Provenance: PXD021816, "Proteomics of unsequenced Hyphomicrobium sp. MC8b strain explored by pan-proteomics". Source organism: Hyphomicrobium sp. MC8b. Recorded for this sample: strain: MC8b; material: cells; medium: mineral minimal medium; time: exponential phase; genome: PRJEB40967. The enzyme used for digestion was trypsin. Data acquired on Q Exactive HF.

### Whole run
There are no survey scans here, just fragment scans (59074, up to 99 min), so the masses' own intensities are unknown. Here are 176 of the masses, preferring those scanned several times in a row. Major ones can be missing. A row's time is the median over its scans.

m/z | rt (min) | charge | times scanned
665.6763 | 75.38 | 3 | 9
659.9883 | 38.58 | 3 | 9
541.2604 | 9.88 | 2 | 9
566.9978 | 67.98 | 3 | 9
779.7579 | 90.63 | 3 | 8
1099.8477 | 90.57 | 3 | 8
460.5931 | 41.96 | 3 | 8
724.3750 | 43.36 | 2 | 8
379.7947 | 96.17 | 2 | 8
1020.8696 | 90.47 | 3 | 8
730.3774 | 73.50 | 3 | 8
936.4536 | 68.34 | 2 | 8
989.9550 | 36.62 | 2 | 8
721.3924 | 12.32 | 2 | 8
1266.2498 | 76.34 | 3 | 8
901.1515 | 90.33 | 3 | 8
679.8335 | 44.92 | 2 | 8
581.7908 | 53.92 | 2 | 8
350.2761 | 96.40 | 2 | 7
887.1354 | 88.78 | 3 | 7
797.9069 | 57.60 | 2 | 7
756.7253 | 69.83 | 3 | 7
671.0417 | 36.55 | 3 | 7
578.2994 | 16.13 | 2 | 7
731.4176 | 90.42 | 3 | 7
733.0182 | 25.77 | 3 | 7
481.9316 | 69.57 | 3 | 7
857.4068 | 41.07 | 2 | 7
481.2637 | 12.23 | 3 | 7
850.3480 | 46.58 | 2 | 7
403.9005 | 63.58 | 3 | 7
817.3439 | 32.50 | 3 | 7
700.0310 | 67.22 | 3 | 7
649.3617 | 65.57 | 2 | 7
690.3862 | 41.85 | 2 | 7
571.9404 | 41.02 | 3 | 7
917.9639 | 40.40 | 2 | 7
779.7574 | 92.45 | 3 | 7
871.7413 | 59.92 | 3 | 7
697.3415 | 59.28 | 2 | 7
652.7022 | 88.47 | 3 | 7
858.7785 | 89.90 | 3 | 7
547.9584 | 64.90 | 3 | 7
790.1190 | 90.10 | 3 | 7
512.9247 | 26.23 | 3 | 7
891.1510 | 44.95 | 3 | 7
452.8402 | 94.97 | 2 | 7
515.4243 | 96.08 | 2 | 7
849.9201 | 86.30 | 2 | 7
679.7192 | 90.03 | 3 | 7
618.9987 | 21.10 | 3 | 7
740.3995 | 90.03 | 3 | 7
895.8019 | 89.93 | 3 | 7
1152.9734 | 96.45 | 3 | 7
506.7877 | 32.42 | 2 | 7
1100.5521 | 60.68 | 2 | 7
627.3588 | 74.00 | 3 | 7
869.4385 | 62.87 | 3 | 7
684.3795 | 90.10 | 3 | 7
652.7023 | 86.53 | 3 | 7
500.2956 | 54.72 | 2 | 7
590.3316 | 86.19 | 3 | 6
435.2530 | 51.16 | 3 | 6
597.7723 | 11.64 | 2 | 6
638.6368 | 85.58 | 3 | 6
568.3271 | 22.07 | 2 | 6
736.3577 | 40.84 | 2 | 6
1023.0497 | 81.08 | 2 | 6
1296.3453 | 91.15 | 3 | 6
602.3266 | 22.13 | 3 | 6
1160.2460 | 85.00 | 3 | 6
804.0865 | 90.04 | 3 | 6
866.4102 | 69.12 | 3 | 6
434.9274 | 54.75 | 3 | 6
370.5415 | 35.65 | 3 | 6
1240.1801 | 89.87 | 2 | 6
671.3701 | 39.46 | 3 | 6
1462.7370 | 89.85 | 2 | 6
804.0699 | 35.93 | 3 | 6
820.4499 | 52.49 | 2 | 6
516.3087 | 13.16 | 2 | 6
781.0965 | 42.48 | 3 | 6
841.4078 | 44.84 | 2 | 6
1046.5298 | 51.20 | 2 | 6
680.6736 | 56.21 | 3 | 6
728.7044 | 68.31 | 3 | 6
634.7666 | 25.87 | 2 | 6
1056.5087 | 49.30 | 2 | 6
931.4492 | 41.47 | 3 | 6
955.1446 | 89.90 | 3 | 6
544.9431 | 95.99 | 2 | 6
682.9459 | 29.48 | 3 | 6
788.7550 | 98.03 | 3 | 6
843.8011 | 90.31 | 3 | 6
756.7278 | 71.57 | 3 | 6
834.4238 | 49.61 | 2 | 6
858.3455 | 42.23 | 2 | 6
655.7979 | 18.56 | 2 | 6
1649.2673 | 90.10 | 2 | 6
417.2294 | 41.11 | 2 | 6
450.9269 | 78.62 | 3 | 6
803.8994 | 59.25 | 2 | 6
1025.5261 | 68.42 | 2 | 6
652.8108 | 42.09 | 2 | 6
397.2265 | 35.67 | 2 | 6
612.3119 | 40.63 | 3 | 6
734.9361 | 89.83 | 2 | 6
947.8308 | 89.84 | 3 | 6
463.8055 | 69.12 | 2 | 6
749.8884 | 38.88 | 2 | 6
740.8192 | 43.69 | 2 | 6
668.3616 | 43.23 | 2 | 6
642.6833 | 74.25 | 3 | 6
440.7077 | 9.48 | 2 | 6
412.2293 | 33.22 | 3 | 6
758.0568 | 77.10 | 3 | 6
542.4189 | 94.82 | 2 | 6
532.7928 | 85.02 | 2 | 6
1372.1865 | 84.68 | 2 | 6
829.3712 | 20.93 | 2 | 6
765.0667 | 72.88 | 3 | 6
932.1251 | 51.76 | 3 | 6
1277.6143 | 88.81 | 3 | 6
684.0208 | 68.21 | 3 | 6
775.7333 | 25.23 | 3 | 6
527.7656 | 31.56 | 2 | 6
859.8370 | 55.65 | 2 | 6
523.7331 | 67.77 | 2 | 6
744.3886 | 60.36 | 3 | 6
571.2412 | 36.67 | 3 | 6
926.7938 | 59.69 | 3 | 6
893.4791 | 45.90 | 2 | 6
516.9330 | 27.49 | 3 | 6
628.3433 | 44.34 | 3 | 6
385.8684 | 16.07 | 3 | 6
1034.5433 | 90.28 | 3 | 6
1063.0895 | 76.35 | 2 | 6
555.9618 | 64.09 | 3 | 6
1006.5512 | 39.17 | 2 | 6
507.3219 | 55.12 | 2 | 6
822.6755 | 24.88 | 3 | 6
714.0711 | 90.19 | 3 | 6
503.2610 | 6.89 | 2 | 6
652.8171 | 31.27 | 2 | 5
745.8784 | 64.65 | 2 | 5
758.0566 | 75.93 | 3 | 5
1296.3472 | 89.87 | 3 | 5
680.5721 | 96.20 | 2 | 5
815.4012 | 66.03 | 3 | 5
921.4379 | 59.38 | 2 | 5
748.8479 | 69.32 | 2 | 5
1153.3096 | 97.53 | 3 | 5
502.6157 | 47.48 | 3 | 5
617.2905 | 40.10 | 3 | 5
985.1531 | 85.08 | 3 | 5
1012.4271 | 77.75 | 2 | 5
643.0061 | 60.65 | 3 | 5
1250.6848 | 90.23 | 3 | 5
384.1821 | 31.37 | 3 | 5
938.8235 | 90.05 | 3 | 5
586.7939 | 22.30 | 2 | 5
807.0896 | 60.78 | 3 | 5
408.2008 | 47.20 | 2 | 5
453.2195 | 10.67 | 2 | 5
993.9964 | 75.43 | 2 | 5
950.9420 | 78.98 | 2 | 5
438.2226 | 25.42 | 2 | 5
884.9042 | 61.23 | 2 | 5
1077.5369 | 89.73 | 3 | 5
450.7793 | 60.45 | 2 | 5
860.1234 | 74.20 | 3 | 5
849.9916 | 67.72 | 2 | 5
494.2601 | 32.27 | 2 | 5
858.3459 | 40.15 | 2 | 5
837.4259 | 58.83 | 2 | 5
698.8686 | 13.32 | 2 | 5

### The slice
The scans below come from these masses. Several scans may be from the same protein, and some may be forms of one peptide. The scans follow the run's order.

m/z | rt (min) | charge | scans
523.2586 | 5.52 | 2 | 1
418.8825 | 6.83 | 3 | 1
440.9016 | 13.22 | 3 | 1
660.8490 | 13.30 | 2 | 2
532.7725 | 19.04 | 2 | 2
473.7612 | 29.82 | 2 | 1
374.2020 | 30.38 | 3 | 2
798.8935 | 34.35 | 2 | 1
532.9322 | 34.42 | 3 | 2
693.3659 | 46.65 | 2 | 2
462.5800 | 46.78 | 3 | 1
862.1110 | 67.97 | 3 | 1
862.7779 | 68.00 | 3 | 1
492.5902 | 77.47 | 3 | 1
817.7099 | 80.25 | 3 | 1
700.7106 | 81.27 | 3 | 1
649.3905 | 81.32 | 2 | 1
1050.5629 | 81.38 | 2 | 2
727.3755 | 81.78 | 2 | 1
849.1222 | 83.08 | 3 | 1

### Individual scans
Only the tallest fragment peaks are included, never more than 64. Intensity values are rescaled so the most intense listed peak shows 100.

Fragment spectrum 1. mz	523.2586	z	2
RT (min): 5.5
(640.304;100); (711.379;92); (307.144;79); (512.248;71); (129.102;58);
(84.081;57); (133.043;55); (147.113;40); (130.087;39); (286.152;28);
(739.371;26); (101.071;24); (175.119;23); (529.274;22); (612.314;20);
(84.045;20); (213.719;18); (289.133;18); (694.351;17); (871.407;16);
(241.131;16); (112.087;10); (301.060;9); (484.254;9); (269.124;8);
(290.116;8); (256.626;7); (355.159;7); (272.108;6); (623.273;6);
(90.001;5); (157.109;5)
Possible sequences:
1. REPEQVC[Carbamidomethyl]K, 99%
Assignments: b5 = 640.304, a6 = 711.379, y2 = 307.144, b4 = 512.248, y1-H2O = 129.102, imm(K-NH3) = 84.081, imm(C(cam)) = 133.043, y1 = 147.113, y1-NH3 = 130.087, b2 = 286.152, b6 = 739.371, imm(Q) = 101.071, a5 = 612.314, imm(E-H2O) = 84.045, y2-H2O = 289.133, y7-H2O = 871.407, imm(R-NH3) = 112.087, a4 = 484.254, b2-NH3 = 269.124, y2-NH3 = 290.116, b4²⁺ = 256.626, internal PEQ = 355.159, b5-NH3 = 623.273

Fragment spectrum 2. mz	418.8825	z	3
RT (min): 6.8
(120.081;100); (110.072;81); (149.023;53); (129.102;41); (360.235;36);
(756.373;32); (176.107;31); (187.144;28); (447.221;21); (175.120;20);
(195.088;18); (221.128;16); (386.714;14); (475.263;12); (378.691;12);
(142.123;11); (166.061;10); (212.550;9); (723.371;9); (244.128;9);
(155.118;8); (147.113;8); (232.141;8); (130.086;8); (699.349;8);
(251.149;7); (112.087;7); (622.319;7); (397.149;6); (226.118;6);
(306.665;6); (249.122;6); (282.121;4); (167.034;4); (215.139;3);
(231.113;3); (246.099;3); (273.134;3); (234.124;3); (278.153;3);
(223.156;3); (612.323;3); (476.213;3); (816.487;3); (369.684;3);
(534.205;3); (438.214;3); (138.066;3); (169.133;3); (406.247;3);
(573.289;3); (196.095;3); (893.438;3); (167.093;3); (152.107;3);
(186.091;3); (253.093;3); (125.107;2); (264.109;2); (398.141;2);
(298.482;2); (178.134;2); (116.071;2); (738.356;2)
Possible sequences:
1. FTIHGSHDKGR, 99%
Assignments: imm(F) = 120.081, imm(H) = 110.072, y3 = 360.235, y7 = 756.373, internal TI-CO = 187.144, y8²⁺ = 447.221, y1 = 175.120, internal HG = 195.088, a2 = 221.128, y4 = 475.263, y7²⁺ = 378.691, internal DK = 244.128, y2 = 232.141, y6 = 699.349, internal IH = 251.149, imm(R-NH3) = 112.087, internal GSHD = 397.149, y5²⁺ = 306.665, b2 = 249.122, internal HGS = 282.121, internal TI = 215.139, b2-H2O = 231.113, internal IH-CO = 223.156, y5 = 612.323, y7-H2O²⁺ = 369.684, y8-H2O²⁺ = 438.214, y8 = 893.438, internal HG-CO = 167.093, internal HD = 253.093, internal HGS-H2O = 264.109, y8³⁺ = 298.482, y7-H2O = 738.356

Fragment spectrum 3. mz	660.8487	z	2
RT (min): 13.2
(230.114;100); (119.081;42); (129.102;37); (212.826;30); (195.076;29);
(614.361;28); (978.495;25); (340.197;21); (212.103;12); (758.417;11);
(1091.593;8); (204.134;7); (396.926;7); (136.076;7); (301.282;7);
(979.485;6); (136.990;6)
Possible sequences:
1. TQIGYGSPNKAGK, 90%
Assignments: b2 = 230.114, y1-H2O = 129.102, y6 = 614.361, y10 = 978.495, internal PNK = 340.197, b2-H2O = 212.103, y8 = 758.417, y11 = 1091.593, y2 = 204.134, imm(Y) = 136.076

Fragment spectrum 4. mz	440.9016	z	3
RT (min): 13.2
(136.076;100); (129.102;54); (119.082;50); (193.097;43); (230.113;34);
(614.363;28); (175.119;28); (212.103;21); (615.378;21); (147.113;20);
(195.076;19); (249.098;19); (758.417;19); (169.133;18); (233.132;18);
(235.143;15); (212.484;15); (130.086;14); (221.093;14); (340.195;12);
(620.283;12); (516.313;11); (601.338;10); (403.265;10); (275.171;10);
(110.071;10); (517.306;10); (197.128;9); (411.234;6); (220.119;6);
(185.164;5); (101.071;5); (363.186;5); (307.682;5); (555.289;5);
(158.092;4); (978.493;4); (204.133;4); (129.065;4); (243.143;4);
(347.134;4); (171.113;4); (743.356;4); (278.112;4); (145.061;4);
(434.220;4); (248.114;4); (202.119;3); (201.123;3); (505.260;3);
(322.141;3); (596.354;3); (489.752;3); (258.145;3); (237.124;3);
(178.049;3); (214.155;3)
The same neutral mass as scan 3, at another charge and at about the same time. The peaks in common include that scan's b2, y2, y6, y8 and y10.
Possible sequences:
1. TQIGYGSPNKAGK, 99%
Assignments: imm(Y) = 136.076, y1-H2O = 129.102, b2 = 230.113, y6 = 614.363, b2-H2O = 212.103, y1 = 147.113, y8 = 758.417, y1-NH3 = 130.086, internal PNK = 340.195, y4 = 403.265, y3 = 275.171, y5 = 517.306, internal PNKA = 411.234, imm(Q) = 101.071, y6²⁺ = 307.682, y10 = 978.493, y2 = 204.133, internal GYG = 278.112, a2 = 202.119, y10²⁺ = 489.752, y3-NH3 = 258.145

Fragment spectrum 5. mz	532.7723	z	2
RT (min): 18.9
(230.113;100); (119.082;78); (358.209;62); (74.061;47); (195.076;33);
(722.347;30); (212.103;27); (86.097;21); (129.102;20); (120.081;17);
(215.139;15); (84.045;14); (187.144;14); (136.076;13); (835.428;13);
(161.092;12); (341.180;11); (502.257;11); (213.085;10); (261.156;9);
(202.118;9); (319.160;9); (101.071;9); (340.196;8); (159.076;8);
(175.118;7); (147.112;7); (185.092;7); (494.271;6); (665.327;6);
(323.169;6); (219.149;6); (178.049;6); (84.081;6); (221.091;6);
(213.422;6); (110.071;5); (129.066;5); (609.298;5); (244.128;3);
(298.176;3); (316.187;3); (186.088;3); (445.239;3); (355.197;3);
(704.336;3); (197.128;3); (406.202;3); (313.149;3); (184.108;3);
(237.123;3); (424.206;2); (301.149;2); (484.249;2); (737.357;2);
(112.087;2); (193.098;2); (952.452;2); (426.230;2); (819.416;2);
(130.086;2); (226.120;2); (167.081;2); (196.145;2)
Against scan 3, this peptide measures about 256.15 Da lighter. Shared peaks include that scan's b2. Moved by the same mass: scan 3's y6 to 358.209 (y3 here), y8 to 502.257 (y5 here), y10 to 722.347 (y7 here), y11 to 835.428 (y8 here).
Possible sequences:
1. TQIGYGSPNK, 99%
Assignments: b2 = 230.113, y3 = 358.209, a1 = 74.061, y7 = 722.347, b2-H2O = 212.103, imm(L/I) = 86.097, y1-H2O = 129.102, imm(Q-NH3) = 84.045, imm(Y) = 136.076, y8 = 835.428, y3-NH3 = 341.180, y5 = 502.257, b2-NH3 = 213.085, y2 = 261.156, a2 = 202.118, imm(Q) = 101.071, y3-H2O = 340.196, y1 = 147.112, internal SP = 185.092, y6 = 665.327, imm(K-NH3) = 84.081, internal GY = 221.091, y2-NH3 = 244.128, y4 = 445.239, y7-H2O = 704.336, y5-H2O = 484.249, internal GY-CO = 193.098, y1-NH3 = 130.086, internal SP-H2O = 167.081

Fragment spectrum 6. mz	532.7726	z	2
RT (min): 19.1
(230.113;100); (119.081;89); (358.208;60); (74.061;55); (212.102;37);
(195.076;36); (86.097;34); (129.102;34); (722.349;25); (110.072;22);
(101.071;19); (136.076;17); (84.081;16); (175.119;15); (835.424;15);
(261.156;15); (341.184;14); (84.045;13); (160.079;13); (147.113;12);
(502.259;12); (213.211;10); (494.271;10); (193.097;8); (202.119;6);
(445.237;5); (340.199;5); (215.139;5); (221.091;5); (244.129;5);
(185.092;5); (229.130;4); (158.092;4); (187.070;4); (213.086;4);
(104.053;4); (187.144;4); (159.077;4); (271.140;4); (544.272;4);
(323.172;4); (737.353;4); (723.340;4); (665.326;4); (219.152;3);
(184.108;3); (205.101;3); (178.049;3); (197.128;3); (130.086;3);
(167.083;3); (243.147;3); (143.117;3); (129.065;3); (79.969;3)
Same precursor as scan 5 and at about the same time. Recurring here: scan 5's y1, y2, y3, y4, y5, y6, y7 and y8.
Possible sequences:
1. TQIGYGSPNK, 99%
Assignments: b2 = 230.113, y3 = 358.208, a1 = 74.061, b2-H2O = 212.102, imm(L/I) = 86.097, y1-H2O = 129.102, y7 = 722.349, imm(Q) = 101.071, imm(Y) = 136.076, imm(K-NH3) = 84.081, y8 = 835.424, y2 = 261.156, y3-NH3 = 341.184, imm(Q-NH3) = 84.045, y1 = 147.113, y5 = 502.259, internal GY-CO = 193.097, a2 = 202.119, y4 = 445.237, y3-H2O = 340.199, internal GY = 221.091, y2-NH3 = 244.129, internal SP = 185.092, b2-NH3 = 213.086, y6 = 665.326, y1-NH3 = 130.086, internal SP-H2O = 167.083, y2-H2O = 243.147

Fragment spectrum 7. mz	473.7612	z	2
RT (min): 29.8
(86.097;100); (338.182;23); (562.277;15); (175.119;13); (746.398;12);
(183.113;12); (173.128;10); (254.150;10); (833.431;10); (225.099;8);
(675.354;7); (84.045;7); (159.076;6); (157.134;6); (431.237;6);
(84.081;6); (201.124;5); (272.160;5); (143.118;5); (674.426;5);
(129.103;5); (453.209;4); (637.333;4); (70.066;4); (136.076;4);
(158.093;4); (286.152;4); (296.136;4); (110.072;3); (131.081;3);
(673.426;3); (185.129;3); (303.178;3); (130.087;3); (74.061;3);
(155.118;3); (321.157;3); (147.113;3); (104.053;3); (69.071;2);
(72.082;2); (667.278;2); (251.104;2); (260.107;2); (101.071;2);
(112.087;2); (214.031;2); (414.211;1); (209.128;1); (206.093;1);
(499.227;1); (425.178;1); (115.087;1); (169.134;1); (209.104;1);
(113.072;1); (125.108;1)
Possible sequences:
1. LSALMQQR, 99%
Assignments: imm(L/I) = 86.097, y5²⁺ = 338.182, y4 = 562.277, y1 = 175.119, y6 = 746.398, b2-H2O = 183.113, a2 = 173.128, b3-H2O = 254.150, y7 = 833.431, y5 = 675.354, imm(Q-NH3) = 84.045, internal SA = 159.076, internal AL-CO = 157.134, y3 = 431.237, b2 = 201.124, b3 = 272.160, y1-NH3 = 158.093, y2-NH3 = 286.152, internal SA-CO = 131.081, internal AL = 185.129, y2 = 303.178, imm(M) = 104.053, internal MQ = 260.107, imm(Q) = 101.071, imm(R-NH3) = 112.087, y3-NH3 = 414.211

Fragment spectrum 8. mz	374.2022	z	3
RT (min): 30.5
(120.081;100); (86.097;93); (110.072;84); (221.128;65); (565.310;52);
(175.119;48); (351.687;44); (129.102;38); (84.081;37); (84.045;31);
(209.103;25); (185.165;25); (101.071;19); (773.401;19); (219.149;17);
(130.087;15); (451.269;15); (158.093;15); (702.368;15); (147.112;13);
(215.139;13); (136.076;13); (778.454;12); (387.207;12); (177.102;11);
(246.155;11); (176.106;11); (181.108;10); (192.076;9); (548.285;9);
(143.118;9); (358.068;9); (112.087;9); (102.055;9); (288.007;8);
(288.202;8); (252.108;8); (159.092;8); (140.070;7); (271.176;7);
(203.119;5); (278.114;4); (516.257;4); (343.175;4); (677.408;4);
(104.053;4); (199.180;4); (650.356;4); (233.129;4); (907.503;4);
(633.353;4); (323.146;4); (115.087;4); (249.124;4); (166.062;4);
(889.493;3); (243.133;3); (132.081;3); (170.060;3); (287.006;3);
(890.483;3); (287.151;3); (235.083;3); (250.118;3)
Possible sequences:
1. TFVAHNYLR, 99%
Assignments: imm(F) = 120.081, imm(L/I) = 86.097, imm(H) = 110.072, a2 = 221.128, y4 = 565.310, y1 = 175.119, y5²⁺ = 351.687, internal AH = 209.103, y6 = 773.401, y3 = 451.269, y1-NH3 = 158.093, y5 = 702.368, imm(Y) = 136.076, y6²⁺ = 387.207, internal AH-CO = 181.108, y4-NH3 = 548.285, imm(R-NH3) = 112.087, y2 = 288.202, internal HN = 252.108, y2-NH3 = 271.176, internal NY = 278.114, y5-NH3²⁺ = 343.175, internal AHN = 323.146, b2 = 249.124, internal NY-CO = 250.118

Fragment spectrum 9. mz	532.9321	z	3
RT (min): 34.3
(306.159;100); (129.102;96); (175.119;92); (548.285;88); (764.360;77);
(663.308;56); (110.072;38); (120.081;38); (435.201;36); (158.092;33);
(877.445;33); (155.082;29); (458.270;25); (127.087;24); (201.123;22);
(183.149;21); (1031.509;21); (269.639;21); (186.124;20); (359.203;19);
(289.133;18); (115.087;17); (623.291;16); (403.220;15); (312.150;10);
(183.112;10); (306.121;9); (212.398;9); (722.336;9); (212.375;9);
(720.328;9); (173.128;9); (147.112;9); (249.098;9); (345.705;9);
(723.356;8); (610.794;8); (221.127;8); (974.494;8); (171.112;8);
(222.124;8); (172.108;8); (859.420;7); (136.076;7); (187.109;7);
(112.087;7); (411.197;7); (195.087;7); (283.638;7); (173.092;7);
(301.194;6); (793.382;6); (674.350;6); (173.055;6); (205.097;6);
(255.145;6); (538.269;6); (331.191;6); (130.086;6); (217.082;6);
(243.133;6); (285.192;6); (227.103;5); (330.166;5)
Possible sequences:
1. DGKQHGPLTDVE[Methyl]MR, 60%
2. DGKQHGPLTD[Methyl]VEMR, 10%
Too few site-determining ions to place the modification firmly.
Assignments, assuming the first: y2 = 306.159, y1 = 175.119, y4 = 548.285, y6 = 764.360, y5 = 663.308, imm(H) = 110.072, y1-NH3 = 158.092, y7 = 877.445, internal GP = 155.082, internal GP-CO = 127.087, y9 = 1031.509, internal GK = 186.124, y2-NH3 = 289.133, b6 = 623.291, b6²⁺ = 312.150, y8 = 974.494, imm(R-NH3) = 112.087, b4-H2O = 411.197, internal HG = 195.087, b5²⁺ = 283.638, b2 = 173.055, internal TD = 217.082, internal VE[Methyl] = 243.133, internal LTD = 330.166

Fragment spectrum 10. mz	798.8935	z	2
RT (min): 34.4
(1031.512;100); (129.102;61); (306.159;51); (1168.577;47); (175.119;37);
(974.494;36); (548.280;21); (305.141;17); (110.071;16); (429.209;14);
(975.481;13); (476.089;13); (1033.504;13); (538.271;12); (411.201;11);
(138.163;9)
Possible sequences:
1. DGKQHGPLTDVE[Methyl]MR, 35%
Assignments: y9 = 1031.512, y2 = 306.159, y10 = 1168.577, y1 = 175.119, y8 = 974.494, y4 = 548.280, imm(H) = 110.071, b4 = 429.209, b4-H2O = 411.201

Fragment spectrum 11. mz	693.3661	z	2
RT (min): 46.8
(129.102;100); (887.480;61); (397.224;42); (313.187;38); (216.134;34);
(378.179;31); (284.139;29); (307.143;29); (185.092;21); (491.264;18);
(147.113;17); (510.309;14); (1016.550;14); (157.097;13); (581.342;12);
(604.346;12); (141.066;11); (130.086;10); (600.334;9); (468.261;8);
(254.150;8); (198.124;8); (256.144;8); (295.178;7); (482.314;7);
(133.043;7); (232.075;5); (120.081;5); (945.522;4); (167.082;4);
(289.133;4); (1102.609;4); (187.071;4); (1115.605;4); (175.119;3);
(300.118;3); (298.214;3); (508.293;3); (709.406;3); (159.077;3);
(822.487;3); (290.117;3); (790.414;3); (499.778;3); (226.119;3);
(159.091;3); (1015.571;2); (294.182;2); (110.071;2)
Possible sequences:
1. ADPSKPWLIAC[Carbamidomethyl]K, 99%
Assignments: y1-H2O = 129.102, y7 = 887.480, internal PWL = 397.224, internal PSK = 313.187, y3 = 378.179, y2 = 307.143, y4 = 491.264, y1 = 147.113, internal PWLI = 510.309, internal PWLIA = 581.342, y5 = 604.346, y1-NH3 = 130.086, y10²⁺ = 600.334, internal PSK-H2O = 295.178, imm(C(cam)) = 133.043, y2-H2O = 289.133, y9 = 1102.609, b2 = 187.071, internal DPS = 300.118, internal LIA = 298.214, y8²⁺ = 508.293, internal PSKPWL = 709.406, a2 = 159.077, y2-NH3 = 290.117, y8-NH3²⁺ = 499.778, imm(W) = 159.091, y8 = 1015.571

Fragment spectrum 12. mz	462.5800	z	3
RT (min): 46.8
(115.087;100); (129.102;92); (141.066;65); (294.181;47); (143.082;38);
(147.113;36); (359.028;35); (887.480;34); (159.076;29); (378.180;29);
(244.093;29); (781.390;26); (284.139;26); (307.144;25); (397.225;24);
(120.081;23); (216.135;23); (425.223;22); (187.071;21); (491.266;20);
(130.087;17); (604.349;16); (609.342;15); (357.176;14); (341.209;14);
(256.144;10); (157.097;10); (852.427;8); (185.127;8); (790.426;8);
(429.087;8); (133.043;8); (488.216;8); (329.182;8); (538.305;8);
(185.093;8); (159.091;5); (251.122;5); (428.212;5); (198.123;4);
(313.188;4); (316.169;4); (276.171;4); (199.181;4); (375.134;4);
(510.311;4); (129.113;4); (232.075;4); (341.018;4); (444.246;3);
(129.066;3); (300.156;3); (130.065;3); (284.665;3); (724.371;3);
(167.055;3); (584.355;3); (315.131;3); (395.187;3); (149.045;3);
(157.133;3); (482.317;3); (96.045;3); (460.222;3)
The same neutral mass as scan 11, in a different charge state and at about the same time. The peaks in common include that scan's b2, y1, y2, y3, y4, y5 and y7.
Possible sequences:
1. ADPSKPWLIAC[Carbamidomethyl]K, 99%
Assignments: y1-H2O = 129.102, y1 = 147.113, y7 = 887.480, a2 = 159.076, y3 = 378.180, y2 = 307.144, internal PWL = 397.225, b2 = 187.071, y4 = 491.266, y1-NH3 = 130.087, y5 = 604.349, y6 = 790.426, imm(C(cam)) = 133.043, imm(W) = 159.091, internal DPSK = 428.212, internal PSK = 313.188, internal PWLI = 510.311, y7²⁺ = 444.246

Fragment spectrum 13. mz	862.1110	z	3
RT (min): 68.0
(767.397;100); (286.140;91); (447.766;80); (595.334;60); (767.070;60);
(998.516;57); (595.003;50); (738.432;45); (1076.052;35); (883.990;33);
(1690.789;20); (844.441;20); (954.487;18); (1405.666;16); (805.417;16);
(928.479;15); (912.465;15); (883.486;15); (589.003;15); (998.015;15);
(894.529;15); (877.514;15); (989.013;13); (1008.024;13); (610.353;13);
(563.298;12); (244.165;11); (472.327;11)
Possible sequences:
1. GLDMGVNDYLMRPIDRHELLAR, 60%
Assignments: b3 = 286.140, y7²⁺ = 447.766, y19³⁺ = 767.070, y6 = 738.432, y18-NH3²⁺ = 1076.052, b15 = 1690.789, y14-NH3²⁺ = 883.486, y16-NH3²⁺ = 998.015, y7 = 894.529, y7-NH3 = 877.514, y10²⁺ = 610.353, y4 = 472.327

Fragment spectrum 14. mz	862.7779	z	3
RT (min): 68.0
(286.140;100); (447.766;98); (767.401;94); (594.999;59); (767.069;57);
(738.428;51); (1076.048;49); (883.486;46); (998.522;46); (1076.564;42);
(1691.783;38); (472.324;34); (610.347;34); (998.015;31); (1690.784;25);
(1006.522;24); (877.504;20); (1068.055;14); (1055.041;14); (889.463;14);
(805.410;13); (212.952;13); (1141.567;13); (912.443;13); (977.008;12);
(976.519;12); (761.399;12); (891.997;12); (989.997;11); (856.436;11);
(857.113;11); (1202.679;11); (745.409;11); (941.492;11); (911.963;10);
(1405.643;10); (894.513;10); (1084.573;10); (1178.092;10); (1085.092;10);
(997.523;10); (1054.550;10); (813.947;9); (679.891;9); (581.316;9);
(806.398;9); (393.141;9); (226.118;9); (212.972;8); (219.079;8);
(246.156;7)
Possible sequences:
1. GLDMGVNDYLMRPIDRHELLAR with an M+2 precursor, 90%
Assignments: b3 = 286.140, y7²⁺ = 447.766, y19³⁺ isotope = 767.401, y19³⁺ = 767.069, y6 = 738.428, y18-NH3²⁺ = 1076.048, y14-NH3²⁺ = 883.486, y16-NH3²⁺ isotope = 998.522, b15 isotope = 1691.783, y4 = 472.324, y10²⁺ = 610.347, y16-NH3²⁺ = 998.015, b15 = 1690.784, y16²⁺ = 1006.522, y7-NH3 = 877.504, y20³⁺ = 805.410, y19-NH3²⁺ = 1141.567, y14²⁺ = 891.997, precursor-NH3³⁺ = 856.436, y10-NH3 = 1202.679, y12-NH3²⁺ = 745.409, y7 = 894.513, y18²⁺ = 1084.573, y16-H2O²⁺ = 997.523, y11-NH3²⁺ = 679.891, internal NDY = 393.141, y2 = 246.156

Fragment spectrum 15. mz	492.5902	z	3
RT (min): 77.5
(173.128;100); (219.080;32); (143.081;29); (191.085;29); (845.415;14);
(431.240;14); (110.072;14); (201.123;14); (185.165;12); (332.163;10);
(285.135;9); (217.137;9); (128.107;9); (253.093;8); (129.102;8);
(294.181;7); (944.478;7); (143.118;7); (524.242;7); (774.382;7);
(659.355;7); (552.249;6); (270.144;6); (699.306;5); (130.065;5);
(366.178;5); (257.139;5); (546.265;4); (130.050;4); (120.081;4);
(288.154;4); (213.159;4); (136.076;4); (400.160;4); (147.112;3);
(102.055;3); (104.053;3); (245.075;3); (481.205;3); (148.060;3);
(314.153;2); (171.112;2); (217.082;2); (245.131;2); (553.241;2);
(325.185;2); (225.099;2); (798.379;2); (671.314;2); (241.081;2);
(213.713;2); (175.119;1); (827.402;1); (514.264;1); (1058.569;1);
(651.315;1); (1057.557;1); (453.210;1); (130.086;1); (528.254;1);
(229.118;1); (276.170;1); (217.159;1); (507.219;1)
Possible sequences:
1. SLSMLVADIDHFK, 99%
Assignments: a2 = 173.128, internal SM = 219.080, internal SM-CO = 191.085, y7 = 845.415, y3 = 431.240, imm(H) = 110.072, b2 = 201.123, internal LV-CO = 185.165, internal LSM = 332.163, internal HF = 285.135, internal ML-CO = 217.137, internal DH = 253.093, y1-H2O = 129.102, y2 = 294.181, y8 = 944.478, internal VA-CO = 143.118, y6 = 774.382, y5 = 659.355, b3-H2O = 270.144, internal IDH = 366.178, internal HF-CO = 257.139, y4 = 546.265, imm(F) = 120.081, b3 = 288.154, internal LV = 213.159, internal DHF = 400.160, y1 = 147.112, imm(M) = 104.053, internal DIDH = 481.205, internal LSM-H2O = 314.153, internal VA = 171.112, internal ML = 245.131, internal DH-CO = 225.099, y7-H2O = 827.402, b5-H2O = 514.264, y9 isotope = 1058.569, y9 = 1057.557, y1-NH3 = 130.086, y4-H2O = 528.254, internal DI = 229.118, y2-H2O = 276.170

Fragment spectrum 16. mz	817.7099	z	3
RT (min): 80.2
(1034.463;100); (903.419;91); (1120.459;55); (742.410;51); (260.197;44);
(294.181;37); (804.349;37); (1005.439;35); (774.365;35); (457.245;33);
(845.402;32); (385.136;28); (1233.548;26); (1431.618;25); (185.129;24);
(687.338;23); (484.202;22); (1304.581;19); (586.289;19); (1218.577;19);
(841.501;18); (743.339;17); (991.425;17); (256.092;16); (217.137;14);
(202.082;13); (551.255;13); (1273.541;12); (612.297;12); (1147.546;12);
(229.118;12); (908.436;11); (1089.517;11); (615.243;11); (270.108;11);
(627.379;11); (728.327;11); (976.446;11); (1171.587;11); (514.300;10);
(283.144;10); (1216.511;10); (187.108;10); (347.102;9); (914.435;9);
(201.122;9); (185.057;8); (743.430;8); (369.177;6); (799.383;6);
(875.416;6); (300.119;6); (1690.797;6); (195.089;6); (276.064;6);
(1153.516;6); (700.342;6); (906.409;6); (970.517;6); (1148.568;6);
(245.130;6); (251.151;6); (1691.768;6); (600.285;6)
Possible sequences: unidentified

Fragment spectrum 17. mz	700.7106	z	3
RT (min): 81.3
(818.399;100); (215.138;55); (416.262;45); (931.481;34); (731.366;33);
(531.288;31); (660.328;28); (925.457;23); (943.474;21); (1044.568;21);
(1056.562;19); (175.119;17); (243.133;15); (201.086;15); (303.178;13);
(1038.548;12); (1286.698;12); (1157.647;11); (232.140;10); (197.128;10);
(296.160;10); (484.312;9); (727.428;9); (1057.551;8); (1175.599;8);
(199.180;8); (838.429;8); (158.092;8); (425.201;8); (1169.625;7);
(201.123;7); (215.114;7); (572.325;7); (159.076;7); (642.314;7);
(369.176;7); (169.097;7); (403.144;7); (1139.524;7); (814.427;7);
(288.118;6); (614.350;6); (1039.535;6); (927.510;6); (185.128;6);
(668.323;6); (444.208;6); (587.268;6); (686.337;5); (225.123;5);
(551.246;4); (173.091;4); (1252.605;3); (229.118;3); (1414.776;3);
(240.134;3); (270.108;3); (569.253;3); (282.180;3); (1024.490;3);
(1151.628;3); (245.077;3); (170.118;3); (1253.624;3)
Possible sequences:
1. ELAESGVKEILISAEDLAGR, 99%
Assignments: y8 = 818.399, a2 = 215.138, y4 = 416.262, y9 = 931.481, y7 = 731.366, y5 = 531.288, y6 = 660.328, b9-H2O = 925.457, b9 = 943.474, y10 = 1044.568, b10 = 1056.562, y1 = 175.119, b2 = 243.133, internal AE = 201.086, y3 = 303.178, b10-H2O = 1038.548, y12 = 1286.698, y11 = 1157.647, y2 = 232.140, b3-H2O = 296.160, internal KEIL = 484.312, y1-NH3 = 158.092, b4-H2O = 425.201, b11 = 1169.625, internal IS = 201.123, y2-NH3 = 215.114, internal SA = 159.076, y6-H2O = 642.314, internal SAED = 403.144, b8 = 814.427, internal AES = 288.118, b10-NH3 = 1039.535, internal LA = 185.128, b7-H2O = 668.323, b6 = 587.268, b7 = 686.337, b2-H2O = 225.123, internal AE-CO = 173.091, internal DL = 229.118, y13 = 1414.776, internal AES-H2O = 270.108, b6-H2O = 569.253, b11-H2O = 1151.628, internal ED = 245.077

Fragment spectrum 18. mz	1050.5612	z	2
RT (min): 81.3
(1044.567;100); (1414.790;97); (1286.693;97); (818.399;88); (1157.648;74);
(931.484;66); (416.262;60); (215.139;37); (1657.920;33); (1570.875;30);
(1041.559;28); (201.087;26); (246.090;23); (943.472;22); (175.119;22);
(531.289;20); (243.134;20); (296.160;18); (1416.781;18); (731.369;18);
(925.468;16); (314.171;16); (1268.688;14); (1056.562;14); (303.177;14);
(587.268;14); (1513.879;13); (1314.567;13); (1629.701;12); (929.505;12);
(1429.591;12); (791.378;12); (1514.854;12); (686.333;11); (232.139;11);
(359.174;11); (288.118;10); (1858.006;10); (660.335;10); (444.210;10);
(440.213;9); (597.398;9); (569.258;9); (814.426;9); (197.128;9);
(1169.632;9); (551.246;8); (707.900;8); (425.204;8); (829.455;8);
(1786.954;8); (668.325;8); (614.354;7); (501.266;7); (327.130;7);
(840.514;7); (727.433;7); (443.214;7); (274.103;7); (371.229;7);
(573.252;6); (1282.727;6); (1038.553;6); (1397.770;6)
The same neutral mass as scan 17, in a different charge state and at about the same time. Shared peaks include scan 17's y6, y7, y8, y9, y10, y11, y12 and y13.
Possible sequences:
1. ELAESGVKEILISAEDLAGR, 99%
Assignments: y10 = 1044.567, y13 = 1414.790, y12 = 1286.693, y8 = 818.399, y11 = 1157.648, y9 = 931.484, y4 = 416.262, a2 = 215.139, y16 = 1657.920, y15 = 1570.875, precursor-H2O²⁺ = 1041.559, internal AE = 201.087, b9 = 943.472, y1 = 175.119, y5 = 531.289, b2 = 243.134, b3-H2O = 296.160, y7 = 731.369, b9-H2O = 925.468, b3 = 314.171, y12-H2O = 1268.688, b10 = 1056.562, y3 = 303.177, b6 = 587.268, y18²⁺ = 929.505, b7 = 686.333, y2 = 232.139, internal AES = 288.118, y18 = 1858.006, y6 = 660.335, b6-H2O = 569.258, b8 = 814.426, b11 = 1169.632, y13²⁺ = 707.900, b4-H2O = 425.204, y16²⁺ = 829.455, y17 = 1786.954, b7-H2O = 668.325, b4 = 443.214, internal ESG = 274.103, internal KEI = 371.229, b12 = 1282.727, b10-H2O = 1038.553, y13-NH3 = 1397.770

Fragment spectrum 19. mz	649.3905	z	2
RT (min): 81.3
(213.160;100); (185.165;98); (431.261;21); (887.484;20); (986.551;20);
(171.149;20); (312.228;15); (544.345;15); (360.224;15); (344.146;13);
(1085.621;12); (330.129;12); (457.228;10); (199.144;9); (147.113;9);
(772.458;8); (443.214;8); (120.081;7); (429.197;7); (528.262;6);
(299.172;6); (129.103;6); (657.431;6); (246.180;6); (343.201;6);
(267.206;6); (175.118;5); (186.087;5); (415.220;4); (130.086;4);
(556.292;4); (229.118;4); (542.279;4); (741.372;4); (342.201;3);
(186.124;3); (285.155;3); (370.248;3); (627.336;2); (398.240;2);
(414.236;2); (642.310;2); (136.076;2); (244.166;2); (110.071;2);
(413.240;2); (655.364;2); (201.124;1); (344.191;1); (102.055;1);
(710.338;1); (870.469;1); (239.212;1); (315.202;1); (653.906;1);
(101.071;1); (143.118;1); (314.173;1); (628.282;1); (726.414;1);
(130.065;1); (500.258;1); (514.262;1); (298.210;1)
Possible sequences:
1. VLVVDDILANVK, 99%
Assignments: b2 = 213.160, a2 = 185.165, y4 = 431.261, y8 = 887.484, y9 = 986.551, internal VV-CO = 171.149, b3 = 312.228, y5 = 544.345, y3 = 360.224, internal DDI = 344.146, y10 = 1085.621, internal VDD = 330.129, internal DDIL = 457.228, internal VV = 199.144, y1 = 147.113, y7 = 772.458, internal VDDI = 443.214, internal VVDD = 429.197, internal LAN = 299.172, y1-H2O = 129.103, y6 = 657.431, y2 = 246.180, y3-NH3 = 343.201, internal AN = 186.087, y1-NH3 = 130.086, internal DI = 229.118, internal DIL = 342.201, internal ANV = 285.155, internal LANV = 398.240, y4-NH3 = 414.236, internal DILA = 413.240, internal DI-CO = 201.124, internal VVD = 314.173, internal ILA = 298.210

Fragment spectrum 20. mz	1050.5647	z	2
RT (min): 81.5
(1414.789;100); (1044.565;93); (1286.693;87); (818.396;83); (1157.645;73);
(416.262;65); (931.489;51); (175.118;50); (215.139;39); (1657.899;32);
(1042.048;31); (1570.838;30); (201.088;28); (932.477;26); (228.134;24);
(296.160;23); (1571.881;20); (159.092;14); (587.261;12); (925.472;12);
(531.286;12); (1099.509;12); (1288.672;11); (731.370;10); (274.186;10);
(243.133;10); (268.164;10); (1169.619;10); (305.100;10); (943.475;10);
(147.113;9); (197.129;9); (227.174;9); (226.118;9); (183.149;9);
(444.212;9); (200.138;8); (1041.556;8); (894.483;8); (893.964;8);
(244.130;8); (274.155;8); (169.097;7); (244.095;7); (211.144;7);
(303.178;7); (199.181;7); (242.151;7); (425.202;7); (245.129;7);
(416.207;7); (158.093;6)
Same neutral mass as scan 17, at another charge and at about the same time. Recurring here: scan 17's y5, y7, y8, y9, y10, y11, y12 and y13.
Possible sequences:
1. ELAESGVKEILISAEDLAGR, 99%
Assignments: y13 = 1414.789, y10 = 1044.565, y12 = 1286.693, y8 = 818.396, y11 = 1157.645, y4 = 416.262, y9 = 931.489, y1 = 175.118, a2 = 215.139, y16 = 1657.899, precursor-NH3²⁺ = 1042.048, internal AE = 201.088, b3-H2O = 296.160, b6 = 587.261, b9-H2O = 925.472, y5 = 531.286, y7 = 731.370, b2 = 243.133, b11 = 1169.619, b9 = 943.475, internal IL = 227.174, internal SGV-H2O = 226.118, precursor-H2O²⁺ = 1041.556, y17²⁺ = 893.964, internal SGV = 244.130, y3 = 303.178, internal IL-CO = 199.181, internal LAG = 242.151, b4-H2O = 425.202, y1-NH3 = 158.093

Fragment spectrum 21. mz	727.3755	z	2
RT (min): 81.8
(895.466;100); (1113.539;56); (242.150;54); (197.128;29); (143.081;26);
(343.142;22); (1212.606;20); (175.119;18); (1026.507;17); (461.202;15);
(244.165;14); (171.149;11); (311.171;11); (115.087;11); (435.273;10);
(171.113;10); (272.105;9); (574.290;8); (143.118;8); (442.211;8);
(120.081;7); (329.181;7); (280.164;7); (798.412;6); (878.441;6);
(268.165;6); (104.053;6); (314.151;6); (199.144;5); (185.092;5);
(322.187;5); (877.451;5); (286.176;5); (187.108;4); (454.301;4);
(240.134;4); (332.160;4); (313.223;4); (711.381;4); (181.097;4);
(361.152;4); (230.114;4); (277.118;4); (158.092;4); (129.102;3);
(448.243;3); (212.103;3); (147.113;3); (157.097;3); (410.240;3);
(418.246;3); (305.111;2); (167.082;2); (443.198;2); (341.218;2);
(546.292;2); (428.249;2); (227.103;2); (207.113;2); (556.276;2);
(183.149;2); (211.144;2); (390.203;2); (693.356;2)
Possible sequences:
1. AAVVSMPSFELFR, 90%
Assignments: y7 = 895.466, y9 = 1113.539, b3 = 242.150, b2 = 143.081, y10 = 1212.606, y1 = 175.119, y8 = 1026.507, internal PSFE = 461.202, internal VV-CO = 171.149, a2 = 115.087, y3 = 435.273, internal AV = 171.113, internal PSFEL = 574.290, internal AV-CO = 143.118, imm(F) = 120.081, y6 = 798.412, y7-NH3 = 878.441, internal VVS-H2O = 268.165, imm(M) = 104.053, internal PSF-H2O = 314.151, internal VV = 199.144, internal PS = 185.092, y2 = 322.187, y7-H2O = 877.451, internal VVS = 286.176, internal VS = 187.108, internal PSF = 332.160, a4 = 313.223, y5 = 711.381, internal FE = 277.118, y1-NH3 = 158.092, internal PS-CO = 157.097, b5-H2O = 410.240, y3-NH3 = 418.246, internal PS-H2O = 167.082, b4 = 341.218, b5 = 428.249, internal FEL = 390.203

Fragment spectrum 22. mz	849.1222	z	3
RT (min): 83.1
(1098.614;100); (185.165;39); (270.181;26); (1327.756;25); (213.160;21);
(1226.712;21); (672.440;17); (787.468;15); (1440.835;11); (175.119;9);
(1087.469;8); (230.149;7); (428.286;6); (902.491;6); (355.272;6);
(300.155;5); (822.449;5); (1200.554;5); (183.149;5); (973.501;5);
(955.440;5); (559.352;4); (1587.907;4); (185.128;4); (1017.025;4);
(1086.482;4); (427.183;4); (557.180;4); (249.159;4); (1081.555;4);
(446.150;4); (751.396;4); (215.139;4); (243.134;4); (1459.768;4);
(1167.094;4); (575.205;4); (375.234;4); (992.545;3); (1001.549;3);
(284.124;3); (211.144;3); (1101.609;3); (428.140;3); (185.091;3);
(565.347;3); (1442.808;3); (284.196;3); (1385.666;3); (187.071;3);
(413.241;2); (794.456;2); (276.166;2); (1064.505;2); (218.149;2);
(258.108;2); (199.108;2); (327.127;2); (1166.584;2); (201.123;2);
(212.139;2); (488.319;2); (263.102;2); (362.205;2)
Possible sequences:
1. VLGLESGADDFLTKPVDDIALVTR with an M+1 precursor, 99%
Assignments: y10 = 1098.614, a2 = 185.165, b3 = 270.181, y12 = 1327.756, b2 = 213.160, y11 = 1226.712, y6 = 672.440, y7 = 787.468, y13 = 1440.835, y1 = 175.119, internal TK = 230.149, y8 = 902.491, internal GLE = 300.155, y5 = 559.352, y14 = 1587.907, internal IA = 185.128, y19²⁺ = 1017.025, internal PVDD = 427.183, y20²⁺ = 1081.555, internal LT = 215.139, internal LE = 243.134, y3 = 375.234, y9 = 1001.549, internal LGL = 284.196, internal AD = 187.071, internal LGLE = 413.241, y14²⁺ = 794.456, y2 = 276.166, internal VT = 201.123, internal TK-H2O = 212.139, y4 = 488.319, internal DF = 263.102, internal FLT = 362.205

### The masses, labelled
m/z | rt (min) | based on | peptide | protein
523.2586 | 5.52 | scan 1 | REPEQVC[Carbamidomethyl]K | GYF domain-containing protein (A0A1I7NQI9)
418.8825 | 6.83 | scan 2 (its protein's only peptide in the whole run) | FTIHGSHDKGR | prmA (rests on one peptide)
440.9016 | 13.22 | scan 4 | TQIGYGSPNKAGK | Transketolase (A0A1I7NVC2)
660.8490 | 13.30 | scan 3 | TQIGYGSPNKAGK | Transketolase (A0A1I7NVC2)
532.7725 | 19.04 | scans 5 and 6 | TQIGYGSPNK | Transketolase (A0A1I7NVC2)
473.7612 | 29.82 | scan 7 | LSALMQQR | Transketolase (A0A1I7NVC2)
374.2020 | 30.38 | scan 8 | TFVAHNYLR | GYF domain-containing protein (A0A1I7NQI9)
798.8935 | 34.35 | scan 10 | DGKQHGPLTDVE[Methyl]MR (only a guess) | GYF domain-containing protein (A0A1I7NQI9), if the peptide is right
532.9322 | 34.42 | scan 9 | DGKQHGPLTDVE[Methyl]MR (uncertain) | GYF domain-containing protein (A0A1I7NQI9), if the peptide is right
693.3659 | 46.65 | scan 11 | ADPSKPWLIAC[Carbamidomethyl]K | Transketolase (A0A1I7NVC2)
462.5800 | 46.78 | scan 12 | ADPSKPWLIAC[Carbamidomethyl]K | Transketolase (A0A1I7NVC2)
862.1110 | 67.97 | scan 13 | GLDMGVNDYLMRPIDRHELLAR (uncertain) | diguanylate cyclase (A0A1I7N133), if the peptide is right
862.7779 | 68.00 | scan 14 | GLDMGVNDYLMRPIDRHELLAR with an M+2 precursor | diguanylate cyclase (A0A1I7N133)
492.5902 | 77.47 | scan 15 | SLSMLVADIDHFK | a variant or close relative of diguanylate cyclase (A0A1I7N133)
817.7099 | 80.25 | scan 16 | unassigned | -
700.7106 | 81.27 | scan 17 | ELAESGVKEILISAEDLAGR | -
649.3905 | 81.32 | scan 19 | VLVVDDILANVK | diguanylate cyclase (A0A1I7N133)
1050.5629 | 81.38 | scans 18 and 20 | ELAESGVKEILISAEDLAGR | -
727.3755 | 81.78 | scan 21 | AAVVSMPSFELFR | Transketolase (A0A1I7NVC2)
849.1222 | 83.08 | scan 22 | VLGLESGADDFLTKPVDDIALVTR with an M+1 precursor | diguanylate cyclase (A0A1I7N133)

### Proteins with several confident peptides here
- Scans 1 and 8: 2 peptides of GYF domain-containing protein (SAMN04488557_2835, A0A1I7NQI9, Hyphomicrobium facile). These scans cover residues 52-60 and 460-467 of its 499 residues. Scans 9 and 10 may belong here too.
- Scans 3, 4, 5, 6, 7, 11, 12 and 21: 5 peptides of Transketolase (SAMN04488557_3742, A0A1I7NVC2, Hyphomicrobium facile). These scans cover residues 242-266, 452-459 and 582-594 of its 670 residues.
- Scans 14, 15, 19 and 22: 4 peptides of diguanylate cyclase (SAMN04488557_0969, A0A1I7N133, Hyphomicrobium facile) or of its close relatives. Scan 13 may belong here too.